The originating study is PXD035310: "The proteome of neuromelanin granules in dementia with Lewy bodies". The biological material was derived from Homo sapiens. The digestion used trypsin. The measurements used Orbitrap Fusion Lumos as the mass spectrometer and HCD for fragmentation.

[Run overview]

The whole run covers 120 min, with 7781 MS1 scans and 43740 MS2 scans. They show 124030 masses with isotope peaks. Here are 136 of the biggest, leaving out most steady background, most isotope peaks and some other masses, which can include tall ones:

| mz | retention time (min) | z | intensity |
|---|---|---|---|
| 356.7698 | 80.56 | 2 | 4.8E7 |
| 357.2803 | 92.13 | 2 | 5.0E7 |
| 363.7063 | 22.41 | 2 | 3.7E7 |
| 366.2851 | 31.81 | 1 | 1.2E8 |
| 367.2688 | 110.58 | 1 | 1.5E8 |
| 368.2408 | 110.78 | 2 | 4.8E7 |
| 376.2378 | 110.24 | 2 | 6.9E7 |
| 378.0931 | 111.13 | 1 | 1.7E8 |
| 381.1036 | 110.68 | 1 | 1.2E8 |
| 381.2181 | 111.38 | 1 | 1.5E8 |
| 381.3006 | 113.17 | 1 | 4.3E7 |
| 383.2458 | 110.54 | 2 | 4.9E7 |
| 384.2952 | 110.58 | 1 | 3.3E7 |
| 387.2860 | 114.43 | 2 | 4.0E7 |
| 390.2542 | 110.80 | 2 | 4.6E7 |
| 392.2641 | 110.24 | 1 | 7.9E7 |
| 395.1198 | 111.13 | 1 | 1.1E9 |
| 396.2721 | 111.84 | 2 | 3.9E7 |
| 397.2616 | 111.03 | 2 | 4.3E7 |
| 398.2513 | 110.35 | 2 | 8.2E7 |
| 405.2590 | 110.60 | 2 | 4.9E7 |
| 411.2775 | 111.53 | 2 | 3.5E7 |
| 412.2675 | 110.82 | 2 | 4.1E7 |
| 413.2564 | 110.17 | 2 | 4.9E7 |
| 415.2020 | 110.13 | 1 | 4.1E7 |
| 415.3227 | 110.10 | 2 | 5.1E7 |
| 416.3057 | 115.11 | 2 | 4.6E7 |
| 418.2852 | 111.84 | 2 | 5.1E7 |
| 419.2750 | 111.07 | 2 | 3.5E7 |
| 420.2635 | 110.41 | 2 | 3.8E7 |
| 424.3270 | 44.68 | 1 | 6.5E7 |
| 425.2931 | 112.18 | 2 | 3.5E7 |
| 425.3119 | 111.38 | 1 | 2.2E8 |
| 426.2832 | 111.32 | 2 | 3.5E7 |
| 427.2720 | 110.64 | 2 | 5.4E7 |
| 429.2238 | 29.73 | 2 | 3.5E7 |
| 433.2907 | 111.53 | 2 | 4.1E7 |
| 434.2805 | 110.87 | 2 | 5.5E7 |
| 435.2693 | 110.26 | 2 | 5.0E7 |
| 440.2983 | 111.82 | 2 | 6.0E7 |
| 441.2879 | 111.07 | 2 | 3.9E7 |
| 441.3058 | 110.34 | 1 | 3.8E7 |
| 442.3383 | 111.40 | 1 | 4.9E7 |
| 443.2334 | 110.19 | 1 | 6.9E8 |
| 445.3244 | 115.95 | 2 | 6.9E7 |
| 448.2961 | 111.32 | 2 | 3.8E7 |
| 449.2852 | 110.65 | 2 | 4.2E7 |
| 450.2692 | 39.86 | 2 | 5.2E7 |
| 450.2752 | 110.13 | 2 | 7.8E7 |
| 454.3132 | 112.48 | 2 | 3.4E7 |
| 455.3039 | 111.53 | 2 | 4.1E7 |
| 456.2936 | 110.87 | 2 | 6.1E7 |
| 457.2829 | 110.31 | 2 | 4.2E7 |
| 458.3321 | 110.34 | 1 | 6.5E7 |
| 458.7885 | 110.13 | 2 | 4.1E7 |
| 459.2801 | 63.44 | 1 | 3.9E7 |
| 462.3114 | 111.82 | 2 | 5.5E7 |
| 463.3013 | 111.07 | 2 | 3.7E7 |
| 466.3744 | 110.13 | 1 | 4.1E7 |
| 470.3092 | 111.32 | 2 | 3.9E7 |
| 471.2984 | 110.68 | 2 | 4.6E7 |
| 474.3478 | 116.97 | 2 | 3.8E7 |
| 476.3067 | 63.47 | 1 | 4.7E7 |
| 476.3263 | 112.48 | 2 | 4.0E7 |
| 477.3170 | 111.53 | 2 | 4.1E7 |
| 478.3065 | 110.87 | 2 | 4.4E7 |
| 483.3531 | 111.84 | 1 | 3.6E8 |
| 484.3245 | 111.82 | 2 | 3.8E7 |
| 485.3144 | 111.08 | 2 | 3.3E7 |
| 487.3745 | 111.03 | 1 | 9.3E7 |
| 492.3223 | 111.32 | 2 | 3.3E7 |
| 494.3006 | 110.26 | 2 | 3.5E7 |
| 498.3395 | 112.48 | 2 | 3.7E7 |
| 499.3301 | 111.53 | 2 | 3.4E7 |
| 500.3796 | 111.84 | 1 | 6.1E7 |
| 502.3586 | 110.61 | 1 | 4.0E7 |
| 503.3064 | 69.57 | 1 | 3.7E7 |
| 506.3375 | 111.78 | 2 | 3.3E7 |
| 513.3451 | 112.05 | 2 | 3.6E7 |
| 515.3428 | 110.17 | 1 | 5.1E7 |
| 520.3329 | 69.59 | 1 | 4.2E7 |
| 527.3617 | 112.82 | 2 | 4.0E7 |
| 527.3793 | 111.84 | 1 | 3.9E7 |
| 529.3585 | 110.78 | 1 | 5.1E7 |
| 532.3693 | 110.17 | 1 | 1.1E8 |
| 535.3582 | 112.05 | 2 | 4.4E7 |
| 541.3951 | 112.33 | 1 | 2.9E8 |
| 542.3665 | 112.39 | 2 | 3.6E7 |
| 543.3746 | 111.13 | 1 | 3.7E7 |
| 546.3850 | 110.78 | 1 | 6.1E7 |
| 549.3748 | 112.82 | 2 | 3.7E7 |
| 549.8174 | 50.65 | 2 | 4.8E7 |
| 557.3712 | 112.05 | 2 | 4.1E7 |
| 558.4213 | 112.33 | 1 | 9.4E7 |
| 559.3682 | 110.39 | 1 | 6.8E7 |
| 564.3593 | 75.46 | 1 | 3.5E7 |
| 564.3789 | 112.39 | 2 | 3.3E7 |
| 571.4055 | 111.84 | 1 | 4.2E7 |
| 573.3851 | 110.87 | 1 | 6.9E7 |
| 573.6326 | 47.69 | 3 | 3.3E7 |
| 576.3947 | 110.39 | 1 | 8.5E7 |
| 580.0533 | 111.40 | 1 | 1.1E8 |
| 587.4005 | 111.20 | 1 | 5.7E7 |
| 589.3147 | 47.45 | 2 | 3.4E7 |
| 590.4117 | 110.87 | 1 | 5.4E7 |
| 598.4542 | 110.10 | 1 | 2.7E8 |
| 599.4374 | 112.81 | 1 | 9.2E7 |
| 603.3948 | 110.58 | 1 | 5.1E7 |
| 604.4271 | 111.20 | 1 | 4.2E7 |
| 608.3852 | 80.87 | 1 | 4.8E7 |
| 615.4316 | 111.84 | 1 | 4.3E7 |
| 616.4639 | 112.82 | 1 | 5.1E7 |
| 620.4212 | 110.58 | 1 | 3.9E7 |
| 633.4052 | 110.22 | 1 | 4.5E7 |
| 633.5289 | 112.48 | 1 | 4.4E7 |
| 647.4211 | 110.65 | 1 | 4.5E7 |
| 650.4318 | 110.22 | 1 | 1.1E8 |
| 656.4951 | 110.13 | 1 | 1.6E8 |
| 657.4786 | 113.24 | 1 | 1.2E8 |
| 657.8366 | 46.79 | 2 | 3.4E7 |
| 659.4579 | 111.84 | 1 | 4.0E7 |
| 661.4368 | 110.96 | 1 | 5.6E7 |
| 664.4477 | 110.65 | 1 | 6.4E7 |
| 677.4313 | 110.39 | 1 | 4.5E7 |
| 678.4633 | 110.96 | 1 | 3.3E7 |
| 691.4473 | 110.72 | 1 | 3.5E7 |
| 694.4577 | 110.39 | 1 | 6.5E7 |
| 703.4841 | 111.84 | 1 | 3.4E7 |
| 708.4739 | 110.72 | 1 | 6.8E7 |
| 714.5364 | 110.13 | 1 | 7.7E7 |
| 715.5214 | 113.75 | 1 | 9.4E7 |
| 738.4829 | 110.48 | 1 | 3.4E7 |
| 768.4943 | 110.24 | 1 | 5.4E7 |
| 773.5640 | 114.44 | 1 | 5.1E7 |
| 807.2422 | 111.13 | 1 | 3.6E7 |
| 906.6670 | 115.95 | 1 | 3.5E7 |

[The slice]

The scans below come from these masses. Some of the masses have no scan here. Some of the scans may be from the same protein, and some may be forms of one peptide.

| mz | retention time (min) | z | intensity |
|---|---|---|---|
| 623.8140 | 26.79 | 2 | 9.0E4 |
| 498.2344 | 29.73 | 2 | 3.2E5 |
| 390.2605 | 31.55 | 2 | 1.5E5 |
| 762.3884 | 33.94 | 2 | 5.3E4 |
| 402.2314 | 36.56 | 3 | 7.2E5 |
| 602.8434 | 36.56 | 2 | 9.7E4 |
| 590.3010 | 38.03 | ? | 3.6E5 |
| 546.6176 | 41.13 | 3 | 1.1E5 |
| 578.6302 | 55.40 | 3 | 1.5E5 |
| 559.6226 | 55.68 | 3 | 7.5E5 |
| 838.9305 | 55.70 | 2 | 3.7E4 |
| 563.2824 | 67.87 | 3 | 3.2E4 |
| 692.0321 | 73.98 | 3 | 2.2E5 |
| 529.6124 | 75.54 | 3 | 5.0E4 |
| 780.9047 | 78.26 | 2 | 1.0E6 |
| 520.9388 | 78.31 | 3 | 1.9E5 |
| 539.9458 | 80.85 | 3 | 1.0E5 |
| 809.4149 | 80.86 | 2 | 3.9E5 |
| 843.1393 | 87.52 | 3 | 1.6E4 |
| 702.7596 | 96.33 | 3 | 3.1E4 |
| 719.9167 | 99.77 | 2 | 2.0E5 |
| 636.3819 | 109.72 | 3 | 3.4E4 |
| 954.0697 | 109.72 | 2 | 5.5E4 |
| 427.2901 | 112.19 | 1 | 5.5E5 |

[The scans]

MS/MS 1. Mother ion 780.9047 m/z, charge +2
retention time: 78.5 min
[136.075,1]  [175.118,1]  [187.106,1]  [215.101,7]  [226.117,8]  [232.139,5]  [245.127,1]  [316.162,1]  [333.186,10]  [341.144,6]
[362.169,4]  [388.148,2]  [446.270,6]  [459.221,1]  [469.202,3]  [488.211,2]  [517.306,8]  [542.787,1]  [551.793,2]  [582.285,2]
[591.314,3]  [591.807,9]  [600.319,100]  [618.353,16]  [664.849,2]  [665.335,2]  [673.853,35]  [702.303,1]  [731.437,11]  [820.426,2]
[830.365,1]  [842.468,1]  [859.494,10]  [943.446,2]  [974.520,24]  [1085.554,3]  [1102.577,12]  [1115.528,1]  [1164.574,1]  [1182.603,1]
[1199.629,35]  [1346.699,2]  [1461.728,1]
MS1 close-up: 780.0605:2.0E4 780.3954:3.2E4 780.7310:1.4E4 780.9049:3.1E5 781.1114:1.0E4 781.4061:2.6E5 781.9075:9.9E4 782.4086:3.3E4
Matched peaks: y1 +R 175.118 | y2 +G 232.139 | y3 +T 333.186 | y4 +L 446.270 | y5 +A 517.306 | y6 +T 618.353 | y7 +L 731.437 | y8 +Q 859.494 | y9 +D 974.520 | y10 +Q 1102.577 | y10(2+) 551.793 | y11 +P 1199.629 | y11(2+) 600.319 | y12 +F 1346.699 | y12(2+) 673.853 | y13 +D 1461.728 | b2 +VD 215.101 | b3 +F 362.169 | b4 +P 459.221 | b6 +QD 702.303 | b7 +Q 830.365 | b8 +L 943.446 | b10 +TA 1115.528 | y3-17 316.162 | y8-17 842.468 | y10-17 1085.554 | y10-18(2+) 542.787 | y11-17 1182.603 | y11-18(2+) 591.314 | y11-17(2+) 591.807 | y12-18(2+) 664.849 | y12-17(2+) 665.335 | a2 187.106 | internal PQ 226.117 | internal FP 245.127 | internal PQD 341.144 | internal PQDQ 469.202 | internal DFPQ 488.211 | internal PQDQL 582.285
Top candidate: VDFPQDQLTALTGR [firm]
Source protein: Malate dehydrogenase, mitochondrial (MDH2, P40926)

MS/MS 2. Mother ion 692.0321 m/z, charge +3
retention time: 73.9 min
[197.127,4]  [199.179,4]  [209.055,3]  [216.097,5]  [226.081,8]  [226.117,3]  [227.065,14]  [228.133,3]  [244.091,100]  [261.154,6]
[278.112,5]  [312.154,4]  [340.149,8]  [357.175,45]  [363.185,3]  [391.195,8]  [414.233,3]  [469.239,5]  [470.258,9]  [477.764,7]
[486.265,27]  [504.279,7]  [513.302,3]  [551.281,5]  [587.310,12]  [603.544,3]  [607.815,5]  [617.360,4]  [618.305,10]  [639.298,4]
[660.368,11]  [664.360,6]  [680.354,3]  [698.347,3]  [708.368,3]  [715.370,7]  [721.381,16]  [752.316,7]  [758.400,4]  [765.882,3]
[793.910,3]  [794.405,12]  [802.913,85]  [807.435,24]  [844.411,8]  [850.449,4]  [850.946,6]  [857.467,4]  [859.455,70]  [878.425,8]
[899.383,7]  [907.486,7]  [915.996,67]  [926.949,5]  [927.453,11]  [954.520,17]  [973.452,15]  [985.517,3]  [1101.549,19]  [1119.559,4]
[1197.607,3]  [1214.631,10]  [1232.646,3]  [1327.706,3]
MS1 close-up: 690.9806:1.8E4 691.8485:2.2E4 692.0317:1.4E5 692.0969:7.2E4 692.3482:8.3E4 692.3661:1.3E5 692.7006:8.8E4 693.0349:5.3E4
Matched peaks: y2 +NK 261.154 | y4 +PQ 486.265 | y5 +T 587.310 | y6 +Q 715.370 | y7 +E 844.411 | y8 +E 973.452 | y9 +K 1101.549 | y9(2+) 551.281 | y10 +L 1214.631 | y10(2+) 607.815 | y11 +L 1327.706 | y11(2+) 664.360 | y12(2+) +N 721.381 | y13(2+) +Y 802.913 | y14(2+) +I 859.455 | y15(2+) +L 915.996 | b2 +DQ 244.091 | b3 +L 357.175 | b4 +I 470.258 | b11(2+) 680.354 | y4-17 469.239 | y6-17 698.347 | y10-17 1197.607 | y13-18(2+) 793.910 | y13-17(2+) 794.405 | y14-18(2+) 850.449 | y14-17(2+) 850.946 | y15-17(2+) 907.486 | b2-18 226.081 | b2-17 227.065 | b3-17 340.149 | a2 216.097 | internal PQ 226.117 | internal NL 228.133 | internal YN 278.112 | internal IYN 391.195 | internal LIYN 504.279
Top candidate: DQLIYNLLKEEQTPQNK [firm]
Source protein: L-lactate dehydrogenase A chain (LDHA, P00338)

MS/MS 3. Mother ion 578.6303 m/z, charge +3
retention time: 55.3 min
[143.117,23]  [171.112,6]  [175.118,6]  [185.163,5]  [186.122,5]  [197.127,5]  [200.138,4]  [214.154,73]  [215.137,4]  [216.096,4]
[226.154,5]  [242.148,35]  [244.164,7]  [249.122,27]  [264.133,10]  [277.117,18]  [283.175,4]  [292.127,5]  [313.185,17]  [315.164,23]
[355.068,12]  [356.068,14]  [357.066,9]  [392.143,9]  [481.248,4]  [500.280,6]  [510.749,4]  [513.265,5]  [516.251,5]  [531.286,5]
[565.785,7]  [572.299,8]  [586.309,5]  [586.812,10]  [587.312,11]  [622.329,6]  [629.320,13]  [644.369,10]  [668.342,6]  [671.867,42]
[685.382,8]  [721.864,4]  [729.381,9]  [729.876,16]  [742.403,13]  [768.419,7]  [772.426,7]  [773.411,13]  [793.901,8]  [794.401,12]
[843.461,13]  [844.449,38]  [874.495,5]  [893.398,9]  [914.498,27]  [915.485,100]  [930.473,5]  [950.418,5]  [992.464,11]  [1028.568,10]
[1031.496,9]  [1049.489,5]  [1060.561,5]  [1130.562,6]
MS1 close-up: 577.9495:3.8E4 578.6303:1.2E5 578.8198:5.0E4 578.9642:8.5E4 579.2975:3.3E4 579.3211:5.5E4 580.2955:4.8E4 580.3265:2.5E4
Matched peaks: y3 +PQA 315.164 | y4 +K[+57.0215] 500.280 | y5 +E 629.320 | y6 +I 742.403 | y11(2+) 671.867 | y12(2+) +D 729.381 | y13(2+) +E 793.901 | b2 +FE 277.117 | b3 +D 392.143 | b7 893.398 | b8 +V 992.464 | a2 249.122 | y13(2+) iso1 794.401
Top candidate: FEDPKFEVIEK[+57.0215]PQA [fair]
Source protein: ATP synthase peripheral stalk subunit F6, mitochondrial (ATP5PF, P18859), if the peptide is right

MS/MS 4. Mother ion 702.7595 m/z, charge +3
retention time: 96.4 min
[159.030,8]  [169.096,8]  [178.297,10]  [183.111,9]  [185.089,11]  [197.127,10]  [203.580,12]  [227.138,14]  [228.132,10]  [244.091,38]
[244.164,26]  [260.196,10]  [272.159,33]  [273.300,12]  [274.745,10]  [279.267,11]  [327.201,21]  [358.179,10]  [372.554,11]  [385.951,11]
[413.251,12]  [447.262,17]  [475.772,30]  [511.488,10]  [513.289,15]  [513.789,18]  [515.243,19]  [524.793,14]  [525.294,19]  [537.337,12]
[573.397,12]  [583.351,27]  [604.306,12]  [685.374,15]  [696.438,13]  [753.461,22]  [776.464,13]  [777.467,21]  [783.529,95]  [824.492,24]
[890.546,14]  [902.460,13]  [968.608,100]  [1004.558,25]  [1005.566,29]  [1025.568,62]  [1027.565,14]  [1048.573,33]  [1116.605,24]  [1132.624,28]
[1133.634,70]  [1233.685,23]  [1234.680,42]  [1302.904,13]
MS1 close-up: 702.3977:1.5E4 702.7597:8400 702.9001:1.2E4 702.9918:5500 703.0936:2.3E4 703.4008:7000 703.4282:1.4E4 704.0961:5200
Matched peaks: y2 +LK 260.196 | y5 +SLL 573.397 | y7 +PL 783.529 | y9 +GQ 968.608 | b4 413.251 | b6 +AV 583.351 | b7 +L 696.438 | b8 +G 753.461 | b9 +A 824.492 | b12 +SGG 1025.568 | b12(2+) 513.289 | b10-18(2+) 447.262 | b11-18(2+) 475.772 | internal GGI 228.132 | b12(2+) iso1 513.789
Top candidate: NAKVAVLGASGGIGQPLSLLLK [good]
Source protein: Malate dehydrogenase, mitochondrial (MDH2, P40926)

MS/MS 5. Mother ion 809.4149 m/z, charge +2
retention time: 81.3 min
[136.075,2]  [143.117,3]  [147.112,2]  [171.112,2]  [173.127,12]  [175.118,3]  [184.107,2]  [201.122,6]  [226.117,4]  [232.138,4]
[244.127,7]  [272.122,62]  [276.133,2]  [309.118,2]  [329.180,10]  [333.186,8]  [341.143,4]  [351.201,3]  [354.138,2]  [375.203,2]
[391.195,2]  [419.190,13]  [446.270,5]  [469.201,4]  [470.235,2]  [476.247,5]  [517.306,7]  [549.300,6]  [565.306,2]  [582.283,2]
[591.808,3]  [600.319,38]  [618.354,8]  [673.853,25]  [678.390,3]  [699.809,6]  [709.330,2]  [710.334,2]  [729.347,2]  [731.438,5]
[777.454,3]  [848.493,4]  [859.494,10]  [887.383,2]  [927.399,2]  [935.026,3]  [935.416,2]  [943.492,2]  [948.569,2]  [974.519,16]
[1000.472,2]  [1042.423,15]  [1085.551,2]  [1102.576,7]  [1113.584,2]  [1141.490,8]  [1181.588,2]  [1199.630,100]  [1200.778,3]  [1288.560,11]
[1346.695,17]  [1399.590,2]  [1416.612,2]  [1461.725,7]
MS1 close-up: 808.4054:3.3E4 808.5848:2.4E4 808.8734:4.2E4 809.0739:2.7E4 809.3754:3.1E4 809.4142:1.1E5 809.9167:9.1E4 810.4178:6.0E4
Compared with scan 1, this peptide measures about 57.02 Da heavier. The peaks in common include that scan's y8, y9, y10, y11, y11(2+), y12, y12(2+) and y13. Shifted by that mass: scan 1's b2 to 272.122, b3 to 419.190, b7 to 887.383, b8 to 1000.472.
Matched peaks: y1 +R 175.118 | y2 +G 232.138 | y3 +T 333.186 | y4 +L 446.270 | y5 +A 517.306 | y6 +T 618.354 | y7 +L 731.438 | y8 +Q 859.494 | y9 +D 974.519 | y10 +Q 1102.576 | y11 +P 1199.630 | y11(2+) 600.319 | y12 +F 1346.695 | y12(2+) 673.853 | y13 +D 1461.725 | b2 +[+57.0215]-VD 272.122 | b3 +F 419.190 | b7 887.383 | b8 +L 1000.472 | y10-17 1085.551 | y11-17(2+) 591.808 | a2 244.127 | a3 391.195 | internal PQ 226.117 | internal PQD 341.143 | internal PQDQ 469.201 | internal PQDQL 582.283
Top candidate: [+57.0215]-VDFPQDQLTALTGR [good]
Source protein: Malate dehydrogenase, mitochondrial (MDH2, P40926)

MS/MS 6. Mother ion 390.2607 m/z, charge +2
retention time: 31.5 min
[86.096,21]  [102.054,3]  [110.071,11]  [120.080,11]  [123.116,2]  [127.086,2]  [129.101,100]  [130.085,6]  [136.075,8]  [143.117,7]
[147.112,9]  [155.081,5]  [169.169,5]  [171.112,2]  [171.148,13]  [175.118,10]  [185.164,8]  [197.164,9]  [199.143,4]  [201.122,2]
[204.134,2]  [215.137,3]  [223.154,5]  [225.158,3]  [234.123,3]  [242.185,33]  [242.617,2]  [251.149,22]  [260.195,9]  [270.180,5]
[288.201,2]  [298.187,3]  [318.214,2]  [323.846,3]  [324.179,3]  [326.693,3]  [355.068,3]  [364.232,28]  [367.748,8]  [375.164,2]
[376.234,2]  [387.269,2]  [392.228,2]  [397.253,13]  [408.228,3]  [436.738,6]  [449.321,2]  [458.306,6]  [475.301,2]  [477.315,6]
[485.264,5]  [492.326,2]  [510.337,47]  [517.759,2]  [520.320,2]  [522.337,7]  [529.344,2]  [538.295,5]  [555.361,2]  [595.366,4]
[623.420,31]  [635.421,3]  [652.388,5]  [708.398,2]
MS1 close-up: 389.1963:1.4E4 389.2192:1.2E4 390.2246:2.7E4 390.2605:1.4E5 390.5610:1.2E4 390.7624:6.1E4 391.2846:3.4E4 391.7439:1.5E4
Matched peaks: y1 +K 147.112 | y2 +L 260.195 | y3 +H 397.253 | y4 +L 510.337 | b2 +VV 199.143 | b3 +A 270.180 | b5 +LH 520.320 | y1-18 129.101 | y1-17 130.085 | y4-18 492.326 | a2 171.148 | a3 242.185 | internal LHL 364.232 | imm. L/I 86.096 | imm. H 110.071
Top candidate: VVALHLK [good]
Source protein: Transcription termination factor 2 (TTF2, Q9UNY4)

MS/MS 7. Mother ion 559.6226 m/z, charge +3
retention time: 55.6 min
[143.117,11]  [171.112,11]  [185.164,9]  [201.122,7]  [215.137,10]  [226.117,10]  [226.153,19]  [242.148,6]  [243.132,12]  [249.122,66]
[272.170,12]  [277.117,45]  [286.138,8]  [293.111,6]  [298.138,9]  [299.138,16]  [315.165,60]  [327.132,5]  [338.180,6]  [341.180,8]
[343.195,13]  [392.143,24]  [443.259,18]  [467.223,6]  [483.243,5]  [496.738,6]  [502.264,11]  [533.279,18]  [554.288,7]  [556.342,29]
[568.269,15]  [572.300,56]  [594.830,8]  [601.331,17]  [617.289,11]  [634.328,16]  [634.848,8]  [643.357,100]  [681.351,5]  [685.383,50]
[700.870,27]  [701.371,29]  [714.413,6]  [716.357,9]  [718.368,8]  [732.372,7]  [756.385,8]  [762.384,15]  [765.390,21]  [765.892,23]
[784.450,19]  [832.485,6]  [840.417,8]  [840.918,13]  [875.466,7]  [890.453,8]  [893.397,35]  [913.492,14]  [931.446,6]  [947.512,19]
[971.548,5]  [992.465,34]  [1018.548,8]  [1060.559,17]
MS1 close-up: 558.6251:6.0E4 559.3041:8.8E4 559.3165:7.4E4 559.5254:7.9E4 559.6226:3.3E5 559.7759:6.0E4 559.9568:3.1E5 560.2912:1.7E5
Matched peaks: y3 +PQA 315.165 | y4 +K 443.259 | y5 +E 572.300 | y6 +I 685.383 | y6(2+) 343.195 | y7 +V 784.450 | y8 +E 913.492 | y9 +F 1060.559 | y10(2+) +K 594.830 | y11(2+) +P 643.357 | y12(2+) +D 700.870 | y13(2+) +E 765.390 | b2 +FE 277.117 | b3 +D 392.143 | b5 +PK 617.289 | b7 +FE 893.397 | b8 +V 992.465 | b8(2+) 496.738 | y3-17 298.138 | y5-18 554.288 | y11-17(2+) 634.848 | y13-18(2+) 756.385 | a2 249.122 | internal IE-28 215.137 | internal PQ 226.117 | internal PK 226.153 | internal IE 243.132 | internal DPK 341.180 | internal PKFE 502.264 | internal PKFEV 601.331 | internal PKFEVI 714.413 | y12(2+) iso1 701.371 | y13(2+) iso1 765.892
Top candidate: FEDPKFEVIEKPQA [firm]
Source protein: ATP synthase peripheral stalk subunit F6, mitochondrial (ATP5PF, P18859)

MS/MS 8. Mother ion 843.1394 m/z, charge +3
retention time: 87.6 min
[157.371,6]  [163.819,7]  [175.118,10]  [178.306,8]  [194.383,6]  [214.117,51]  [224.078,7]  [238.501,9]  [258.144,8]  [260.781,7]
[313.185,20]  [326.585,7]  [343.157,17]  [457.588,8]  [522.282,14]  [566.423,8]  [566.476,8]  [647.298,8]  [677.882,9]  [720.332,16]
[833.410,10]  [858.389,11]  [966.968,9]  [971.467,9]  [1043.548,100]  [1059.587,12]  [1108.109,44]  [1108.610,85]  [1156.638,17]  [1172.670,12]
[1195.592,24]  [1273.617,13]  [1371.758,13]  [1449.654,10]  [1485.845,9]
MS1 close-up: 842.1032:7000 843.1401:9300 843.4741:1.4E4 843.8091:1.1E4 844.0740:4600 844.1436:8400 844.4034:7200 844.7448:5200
Matched peaks: y6 720.332 | y7 +I 833.410 | y9 +PL 1043.548 | y9(2+) 522.282 | y10 +I 1156.638 | y20(2+) 1059.587 | y21(2+) +P 1108.109 | b2 +VN 214.117 | b3 +V 313.185 | b14 1371.758 | b14-17(2+) 677.882 | internal K[+27.9949]T 258.144 | y21(2+) iso1 1108.610
Top candidate: VNVPVIGGHAGK[+27.9949]TIIPLISQC[+57.0215]TPK [speculative]
Source protein: Malate dehydrogenase, mitochondrial (MDH2, P40926), if the peptide is right

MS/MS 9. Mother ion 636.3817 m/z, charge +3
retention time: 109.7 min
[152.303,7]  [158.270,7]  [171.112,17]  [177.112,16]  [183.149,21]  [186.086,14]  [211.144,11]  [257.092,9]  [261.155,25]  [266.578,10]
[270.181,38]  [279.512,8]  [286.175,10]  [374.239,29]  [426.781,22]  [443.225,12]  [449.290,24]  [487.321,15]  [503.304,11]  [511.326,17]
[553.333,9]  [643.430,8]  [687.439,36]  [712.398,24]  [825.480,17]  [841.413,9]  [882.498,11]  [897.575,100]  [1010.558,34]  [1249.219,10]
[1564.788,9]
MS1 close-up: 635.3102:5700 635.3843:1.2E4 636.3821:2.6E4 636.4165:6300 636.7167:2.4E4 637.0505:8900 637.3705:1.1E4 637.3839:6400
Matched peaks: y2 +KN 261.155 | y3 +L 374.239 | y4 +L 487.321 | y6 +SL 687.439 | y8 +PL 897.575 | y8(2+) 449.290 | b2 +VA 171.112 | b3 +V 270.181 | b6 +LGA 511.326 | b9 +SGG 712.398 | b10 +I 825.480 | b11 +G 882.498 | b12 +Q 1010.558 | internal PL-28 183.149 | internal GQ 186.086 | internal PL 211.144
Top candidate: VAVLGASGGIGQPLSLLLKN [firm]
Source protein: Malate dehydrogenase, mitochondrial (MDH2, P40926)

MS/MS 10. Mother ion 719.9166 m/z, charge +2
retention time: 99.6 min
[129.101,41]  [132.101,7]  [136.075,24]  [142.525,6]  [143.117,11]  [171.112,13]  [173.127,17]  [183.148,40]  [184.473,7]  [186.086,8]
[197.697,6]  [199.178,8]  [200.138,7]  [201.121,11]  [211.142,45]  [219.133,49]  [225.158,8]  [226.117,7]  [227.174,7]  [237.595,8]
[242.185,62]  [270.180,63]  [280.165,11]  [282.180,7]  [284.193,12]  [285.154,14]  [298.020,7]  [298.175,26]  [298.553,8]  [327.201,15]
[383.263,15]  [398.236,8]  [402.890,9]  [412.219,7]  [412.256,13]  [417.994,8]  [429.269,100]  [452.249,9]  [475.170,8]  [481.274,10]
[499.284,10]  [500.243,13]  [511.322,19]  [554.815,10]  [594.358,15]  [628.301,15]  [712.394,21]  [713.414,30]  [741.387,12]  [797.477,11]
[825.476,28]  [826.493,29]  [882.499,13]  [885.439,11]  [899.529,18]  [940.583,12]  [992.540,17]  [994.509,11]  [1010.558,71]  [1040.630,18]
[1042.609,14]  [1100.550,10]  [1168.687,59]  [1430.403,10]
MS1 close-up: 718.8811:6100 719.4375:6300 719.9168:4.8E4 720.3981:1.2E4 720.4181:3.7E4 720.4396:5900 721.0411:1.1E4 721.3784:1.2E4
Compared with scan 9, this peptide measures about 468.30 Da lighter. The peaks in common include scan 9's b2, b3, b6, b9, b10, b11 and b12. Moved by the same mass: scan 9's y6 to 219.133 (y2 here), y8 to 429.269 (y4 here).
Matched peaks: y1 +L 132.101 | y2 +S 219.133 | y4 +PL 429.269 | b2 +VA 171.112 | b3 +V 270.180 | b4 +L 383.263 | b6 +GA 511.322 | b9 +SGG 712.394 | b10 +I 825.476 | b11 +G 882.499 | b12 +Q 1010.558 | y2-18 201.121 | b12-18 992.540 | a2 143.117 | a3 242.185 | internal PL-28 183.148 | internal GQ 186.086 | internal PL 211.142 | internal QP 226.117 | internal PLS-18 280.165 | internal AVL 284.193 | internal GGIG 285.154 | internal PLS 298.175
Top candidate: VAVLGASGGIGQPLSL [firm]
Source protein: Malate dehydrogenase, mitochondrial (MDH2, P40926)

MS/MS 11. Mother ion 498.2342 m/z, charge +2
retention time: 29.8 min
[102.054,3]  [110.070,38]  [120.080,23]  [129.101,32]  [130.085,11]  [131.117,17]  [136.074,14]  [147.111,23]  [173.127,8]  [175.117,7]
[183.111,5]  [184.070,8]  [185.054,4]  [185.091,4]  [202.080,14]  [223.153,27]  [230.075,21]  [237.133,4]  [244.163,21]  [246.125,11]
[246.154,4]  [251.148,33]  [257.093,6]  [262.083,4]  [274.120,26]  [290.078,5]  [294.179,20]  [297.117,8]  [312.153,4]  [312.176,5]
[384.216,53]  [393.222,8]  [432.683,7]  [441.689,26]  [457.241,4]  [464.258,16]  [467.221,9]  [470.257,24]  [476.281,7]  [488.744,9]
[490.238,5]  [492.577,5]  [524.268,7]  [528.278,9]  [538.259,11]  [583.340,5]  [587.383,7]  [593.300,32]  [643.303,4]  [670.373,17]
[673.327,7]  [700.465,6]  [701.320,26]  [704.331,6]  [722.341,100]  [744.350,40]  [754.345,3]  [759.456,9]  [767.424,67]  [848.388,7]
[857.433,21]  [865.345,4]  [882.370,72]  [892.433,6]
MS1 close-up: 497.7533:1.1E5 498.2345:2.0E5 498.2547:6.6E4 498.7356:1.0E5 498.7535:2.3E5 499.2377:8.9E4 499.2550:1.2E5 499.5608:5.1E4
Matched peaks: y1 +R 175.117 | y2 +A 246.154 | y3 +F 393.222 | y4 +A 464.258 | y5 +E 593.300 | y6 +E 722.341 | y7 +C[+57.0215] 882.370 | y7(2+) 441.689 | b2 +IC[+57.0215] 274.120 | y6-18 704.331 | y7-17 865.345 | y7-18(2+) 432.683 | a2 246.125 | imm. E 102.054 | imm. F 120.080
Top candidate: IC[+57.0215]EEAFAR [firm]
Source protein: 2-oxoglutarate dehydrogenase complex component E1 (OGDH, Q02218)
Probably co-isolated: HLTDAYFK (2+, m/z 497.75): y1 147.111 | b2 251.148 | y2 294.179 | y3 457.241 | b4 467.221 | y4 528.278 | b5 538.259 | y5 643.303 | b6 701.320 | y6 744.350 | b7 848.388 | y7 857.433

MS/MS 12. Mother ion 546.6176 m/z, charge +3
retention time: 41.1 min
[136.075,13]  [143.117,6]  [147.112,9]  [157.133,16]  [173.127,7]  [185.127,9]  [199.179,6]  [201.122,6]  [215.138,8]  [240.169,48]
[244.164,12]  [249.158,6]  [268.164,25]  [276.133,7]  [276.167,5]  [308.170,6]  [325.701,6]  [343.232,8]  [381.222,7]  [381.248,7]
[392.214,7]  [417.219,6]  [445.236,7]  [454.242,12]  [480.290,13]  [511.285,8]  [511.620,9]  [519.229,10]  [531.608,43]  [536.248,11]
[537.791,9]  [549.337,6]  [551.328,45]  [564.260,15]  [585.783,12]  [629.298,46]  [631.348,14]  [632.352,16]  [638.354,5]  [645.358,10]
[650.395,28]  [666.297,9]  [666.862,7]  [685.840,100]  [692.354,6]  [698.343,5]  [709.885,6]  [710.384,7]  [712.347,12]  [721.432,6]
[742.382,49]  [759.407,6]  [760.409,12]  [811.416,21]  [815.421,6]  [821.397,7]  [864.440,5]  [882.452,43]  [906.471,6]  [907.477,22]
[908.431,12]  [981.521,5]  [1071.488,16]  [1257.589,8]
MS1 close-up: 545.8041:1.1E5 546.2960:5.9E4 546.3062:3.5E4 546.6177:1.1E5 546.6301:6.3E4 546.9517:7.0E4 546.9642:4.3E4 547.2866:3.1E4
Matched peaks: nothing assigned
Top candidate: not identified

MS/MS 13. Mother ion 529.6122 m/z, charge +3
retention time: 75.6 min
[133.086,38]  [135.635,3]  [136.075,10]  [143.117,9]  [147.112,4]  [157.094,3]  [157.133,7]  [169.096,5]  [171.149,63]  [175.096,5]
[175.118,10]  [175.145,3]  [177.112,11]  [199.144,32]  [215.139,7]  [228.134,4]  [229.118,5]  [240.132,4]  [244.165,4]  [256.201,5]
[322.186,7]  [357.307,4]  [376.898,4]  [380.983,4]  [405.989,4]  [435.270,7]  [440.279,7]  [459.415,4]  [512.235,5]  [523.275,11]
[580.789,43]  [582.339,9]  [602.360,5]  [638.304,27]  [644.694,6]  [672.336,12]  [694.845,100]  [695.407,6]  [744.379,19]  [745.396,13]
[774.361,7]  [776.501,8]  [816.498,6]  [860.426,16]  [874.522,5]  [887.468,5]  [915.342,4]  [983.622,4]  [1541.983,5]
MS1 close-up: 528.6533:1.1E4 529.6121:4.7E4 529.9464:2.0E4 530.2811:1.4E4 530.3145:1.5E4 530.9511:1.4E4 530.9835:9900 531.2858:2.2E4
Matched peaks: y1 +R 175.118 | y2 +F 322.186 | y3 +L 435.270 | y4 +F 582.339 | y5 +Y 745.396 | y6 +D 860.426 | y7(2+) +K[+57.0215] 523.275 | y8(2+) +D 580.789 | y9(2+) +D 638.304 | y10(2+) +L 694.845 | y11(2+) +V 744.379 | b2 +VV 199.144 | a2 171.149 | internal LD 229.118 | imm. Y 136.075
Top candidate: VVLDDK[+57.0215]DYFLFR [fair]
Source protein: 10 kDa heat shock protein, mitochondrial (HSPE1, P61604), if the peptide is right

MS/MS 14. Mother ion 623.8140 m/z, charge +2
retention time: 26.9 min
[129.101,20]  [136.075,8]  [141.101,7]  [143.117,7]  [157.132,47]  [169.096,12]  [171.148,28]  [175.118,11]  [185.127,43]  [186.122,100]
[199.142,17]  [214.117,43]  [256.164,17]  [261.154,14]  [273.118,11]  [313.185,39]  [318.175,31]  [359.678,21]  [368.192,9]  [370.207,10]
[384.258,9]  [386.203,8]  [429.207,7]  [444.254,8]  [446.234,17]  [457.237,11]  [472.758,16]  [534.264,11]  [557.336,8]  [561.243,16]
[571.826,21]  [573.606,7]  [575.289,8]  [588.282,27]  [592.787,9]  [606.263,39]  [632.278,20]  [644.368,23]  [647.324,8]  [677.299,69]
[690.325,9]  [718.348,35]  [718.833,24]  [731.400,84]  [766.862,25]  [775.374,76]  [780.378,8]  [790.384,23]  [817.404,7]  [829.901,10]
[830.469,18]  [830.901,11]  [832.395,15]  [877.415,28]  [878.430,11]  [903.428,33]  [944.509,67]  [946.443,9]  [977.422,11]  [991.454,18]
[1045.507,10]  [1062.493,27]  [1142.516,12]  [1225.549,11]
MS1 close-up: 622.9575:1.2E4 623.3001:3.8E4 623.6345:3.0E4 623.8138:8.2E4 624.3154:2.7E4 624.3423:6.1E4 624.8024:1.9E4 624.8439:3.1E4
Matched peaks: y1 +R 175.118 | y8 877.415 | b2 +[+57.0215]-VG 214.117 | b3 +V 313.185 | b4 +G 370.207 | a1 129.101 | a2 186.122
Top candidate: [+57.0215]-VGVGPGSVC[+57.0215]TTR [speculative]
Source protein: GMP reductase 1 (GMPR, P36959), if the peptide is right

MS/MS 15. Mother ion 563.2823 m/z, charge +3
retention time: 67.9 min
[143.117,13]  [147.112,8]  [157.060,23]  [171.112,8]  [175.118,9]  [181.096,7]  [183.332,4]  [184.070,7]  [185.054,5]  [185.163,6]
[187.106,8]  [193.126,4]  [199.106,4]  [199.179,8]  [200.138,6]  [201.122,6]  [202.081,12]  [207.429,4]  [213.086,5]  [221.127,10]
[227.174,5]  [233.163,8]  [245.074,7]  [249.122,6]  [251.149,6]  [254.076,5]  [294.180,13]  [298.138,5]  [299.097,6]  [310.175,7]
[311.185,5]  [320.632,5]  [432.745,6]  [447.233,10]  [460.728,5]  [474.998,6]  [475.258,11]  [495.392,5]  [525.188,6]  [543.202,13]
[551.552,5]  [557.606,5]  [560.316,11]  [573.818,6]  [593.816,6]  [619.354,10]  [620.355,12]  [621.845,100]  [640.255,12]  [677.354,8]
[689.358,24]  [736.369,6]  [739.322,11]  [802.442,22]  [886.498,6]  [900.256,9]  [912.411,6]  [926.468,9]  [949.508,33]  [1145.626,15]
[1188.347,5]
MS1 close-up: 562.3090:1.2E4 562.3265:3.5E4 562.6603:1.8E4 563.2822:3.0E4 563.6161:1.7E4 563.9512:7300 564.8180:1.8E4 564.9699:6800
Matched peaks: y1 +K 147.112 | y2 +Y 310.175 | y3 +H 447.233 | y4 +I 560.316 | y5 +E 689.358 | y6 +L 802.442 | y7 +F 949.508 | y7(2+) 475.258 | y9 +PV 1145.626 | y10(2+) +P 621.845 | b2 +[+57.0215]-GS 202.081 | b5 +DEP 543.202 | b6 +P 640.255 | b7 +V 739.322 | y11-18(2+) 677.354 | b2-18 184.070 | b3-18 299.097 | b5-18 525.188 | parent-17(3+) 557.606 | internal DE 245.074 | internal IH 251.149 | internal PPV 294.180
Top candidate: [+57.0215]-GSDEPPVFLEIHYK [fair]
Source protein: Cytosol aminopeptidase (LAP3, P28838), if the peptide is right

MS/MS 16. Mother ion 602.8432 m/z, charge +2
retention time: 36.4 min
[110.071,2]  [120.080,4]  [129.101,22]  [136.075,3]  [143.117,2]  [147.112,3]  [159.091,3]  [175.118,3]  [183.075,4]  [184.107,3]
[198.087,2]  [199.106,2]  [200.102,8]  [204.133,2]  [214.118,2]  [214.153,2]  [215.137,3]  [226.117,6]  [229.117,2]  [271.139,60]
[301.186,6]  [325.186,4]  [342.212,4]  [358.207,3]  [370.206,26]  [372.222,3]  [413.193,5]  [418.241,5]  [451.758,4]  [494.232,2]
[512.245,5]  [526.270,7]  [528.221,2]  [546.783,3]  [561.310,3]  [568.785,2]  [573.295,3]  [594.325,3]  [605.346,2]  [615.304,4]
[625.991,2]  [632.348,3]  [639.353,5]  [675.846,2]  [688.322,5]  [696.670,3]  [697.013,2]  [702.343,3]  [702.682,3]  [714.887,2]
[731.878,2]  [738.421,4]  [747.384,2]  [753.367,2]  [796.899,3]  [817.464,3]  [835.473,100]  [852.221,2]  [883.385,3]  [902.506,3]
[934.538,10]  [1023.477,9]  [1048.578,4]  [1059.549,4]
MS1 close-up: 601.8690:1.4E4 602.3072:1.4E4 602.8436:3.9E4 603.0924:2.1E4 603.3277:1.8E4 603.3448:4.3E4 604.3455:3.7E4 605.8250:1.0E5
Matched peaks: y1 +K 147.112 | y2 +G 204.133 | y6 526.270 | y7 +I 639.353 | y8 +V 738.421 | y9 +P 835.473 | y9(2+) 418.241 | y10 +V 934.538 | y11 +N 1048.578 | b2 +[+57.0215]-VN 271.139 | b3 +V 370.206 | a1 129.101 | a3 342.212 | parent-17(2+) 594.325 | internal NV 214.118 | internal PVIGGH 561.310 | imm. H 110.071
Top candidate: [+57.0215]-VNVPVIGGHAGK [good]
Source protein: Malate dehydrogenase, mitochondrial (MDH2, P40926)

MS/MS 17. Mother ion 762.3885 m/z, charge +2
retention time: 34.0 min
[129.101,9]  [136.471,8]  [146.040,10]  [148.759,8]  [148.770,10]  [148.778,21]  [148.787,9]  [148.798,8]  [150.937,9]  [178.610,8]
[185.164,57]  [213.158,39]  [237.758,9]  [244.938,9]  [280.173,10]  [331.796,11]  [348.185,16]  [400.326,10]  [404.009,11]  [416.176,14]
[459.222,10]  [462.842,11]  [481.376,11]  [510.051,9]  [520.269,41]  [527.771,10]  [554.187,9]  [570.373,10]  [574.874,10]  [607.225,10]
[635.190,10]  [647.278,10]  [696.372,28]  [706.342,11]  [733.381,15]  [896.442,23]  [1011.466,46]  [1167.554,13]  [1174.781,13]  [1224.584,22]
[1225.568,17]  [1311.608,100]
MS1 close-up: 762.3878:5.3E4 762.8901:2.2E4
Matched peaks: y3 +NSK 348.185 | y5 +TA 520.269 | y7 +NV 733.381 | y8 +Y 896.442 | y9 +D 1011.466 | y10 +K[+27.9949] 1167.554 | y11 +G 1224.584 | y12 +S 1311.608 | b2 +IV 213.158 | y1-18 129.101 | a2 185.164 | internal SGK[+27.9949]D 416.176
Top candidate: IVSGK[+27.9949]DYNVTANSK [good]
Source protein: L-lactate dehydrogenase A chain (LDHA, P00338)

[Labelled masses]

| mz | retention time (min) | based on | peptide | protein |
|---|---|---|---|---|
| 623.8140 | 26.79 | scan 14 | [+57.0215]-VGVGPGSVC[+57.0215]TTR (only a guess) | GMPR, if the peptide is right |
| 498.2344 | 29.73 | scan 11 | IC[+57.0215]EEAFAR | OGDH |
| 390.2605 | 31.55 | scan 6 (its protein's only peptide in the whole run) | VVALHLK | TTF2 (rests on one peptide) |
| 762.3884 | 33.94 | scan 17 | IVSGK[+27.9949]DYNVTANSK | LDHA |
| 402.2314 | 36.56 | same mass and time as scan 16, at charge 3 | [+57.0215]-VNVPVIGGHAGK | MDH2 |
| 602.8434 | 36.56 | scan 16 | [+57.0215]-VNVPVIGGHAGK | MDH2 |
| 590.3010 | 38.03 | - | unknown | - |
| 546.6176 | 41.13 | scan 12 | unknown | - |
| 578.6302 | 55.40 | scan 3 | FEDPKFEVIEK[+57.0215]PQA (uncertain) | ATP5PF, if the peptide is right |
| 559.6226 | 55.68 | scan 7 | FEDPKFEVIEKPQA | ATP5PF |
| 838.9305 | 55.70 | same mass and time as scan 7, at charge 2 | FEDPKFEVIEKPQA | ATP5PF |
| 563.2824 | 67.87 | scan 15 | [+57.0215]-GSDEPPVFLEIHYK (uncertain) | LAP3, if the peptide is right |
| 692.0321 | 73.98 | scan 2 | DQLIYNLLKEEQTPQNK | LDHA |
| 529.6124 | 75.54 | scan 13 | VVLDDK[+57.0215]DYFLFR (uncertain) | HSPE1, if the peptide is right |
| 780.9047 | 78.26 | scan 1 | VDFPQDQLTALTGR | MDH2 |
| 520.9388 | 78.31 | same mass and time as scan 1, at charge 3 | VDFPQDQLTALTGR | MDH2 |
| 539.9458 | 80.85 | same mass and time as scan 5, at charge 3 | [+57.0215]-VDFPQDQLTALTGR | MDH2 |
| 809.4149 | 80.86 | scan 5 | [+57.0215]-VDFPQDQLTALTGR | MDH2 |
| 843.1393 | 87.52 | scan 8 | VNVPVIGGHAGK[+27.9949]TIIPLISQC[+57.0215]TPK (only a guess) | MDH2, if the peptide is right |
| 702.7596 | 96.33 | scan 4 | NAKVAVLGASGGIGQPLSLLLK | MDH2 |
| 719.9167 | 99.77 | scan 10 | VAVLGASGGIGQPLSL | MDH2 |
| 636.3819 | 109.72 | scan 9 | VAVLGASGGIGQPLSLLLKN | MDH2 |
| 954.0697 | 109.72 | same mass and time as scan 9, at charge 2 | VAVLGASGGIGQPLSLLLKN | MDH2 |
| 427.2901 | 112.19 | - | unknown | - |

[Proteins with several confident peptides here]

- Scans 1, 4, 5, 9, 10 and 16: 5 peptides of Malate dehydrogenase, mitochondrial (MDH2, P40926). These scans cover residues 24-46, 192-203 and 216-229 of its 338 residues. Scan 8 may belong here too.
- Scans 2 and 17: 2 peptides of L-lactate dehydrogenase A chain (LDHA, P00338). These scans cover residues 6-22 and 77-90 of its 332 residues.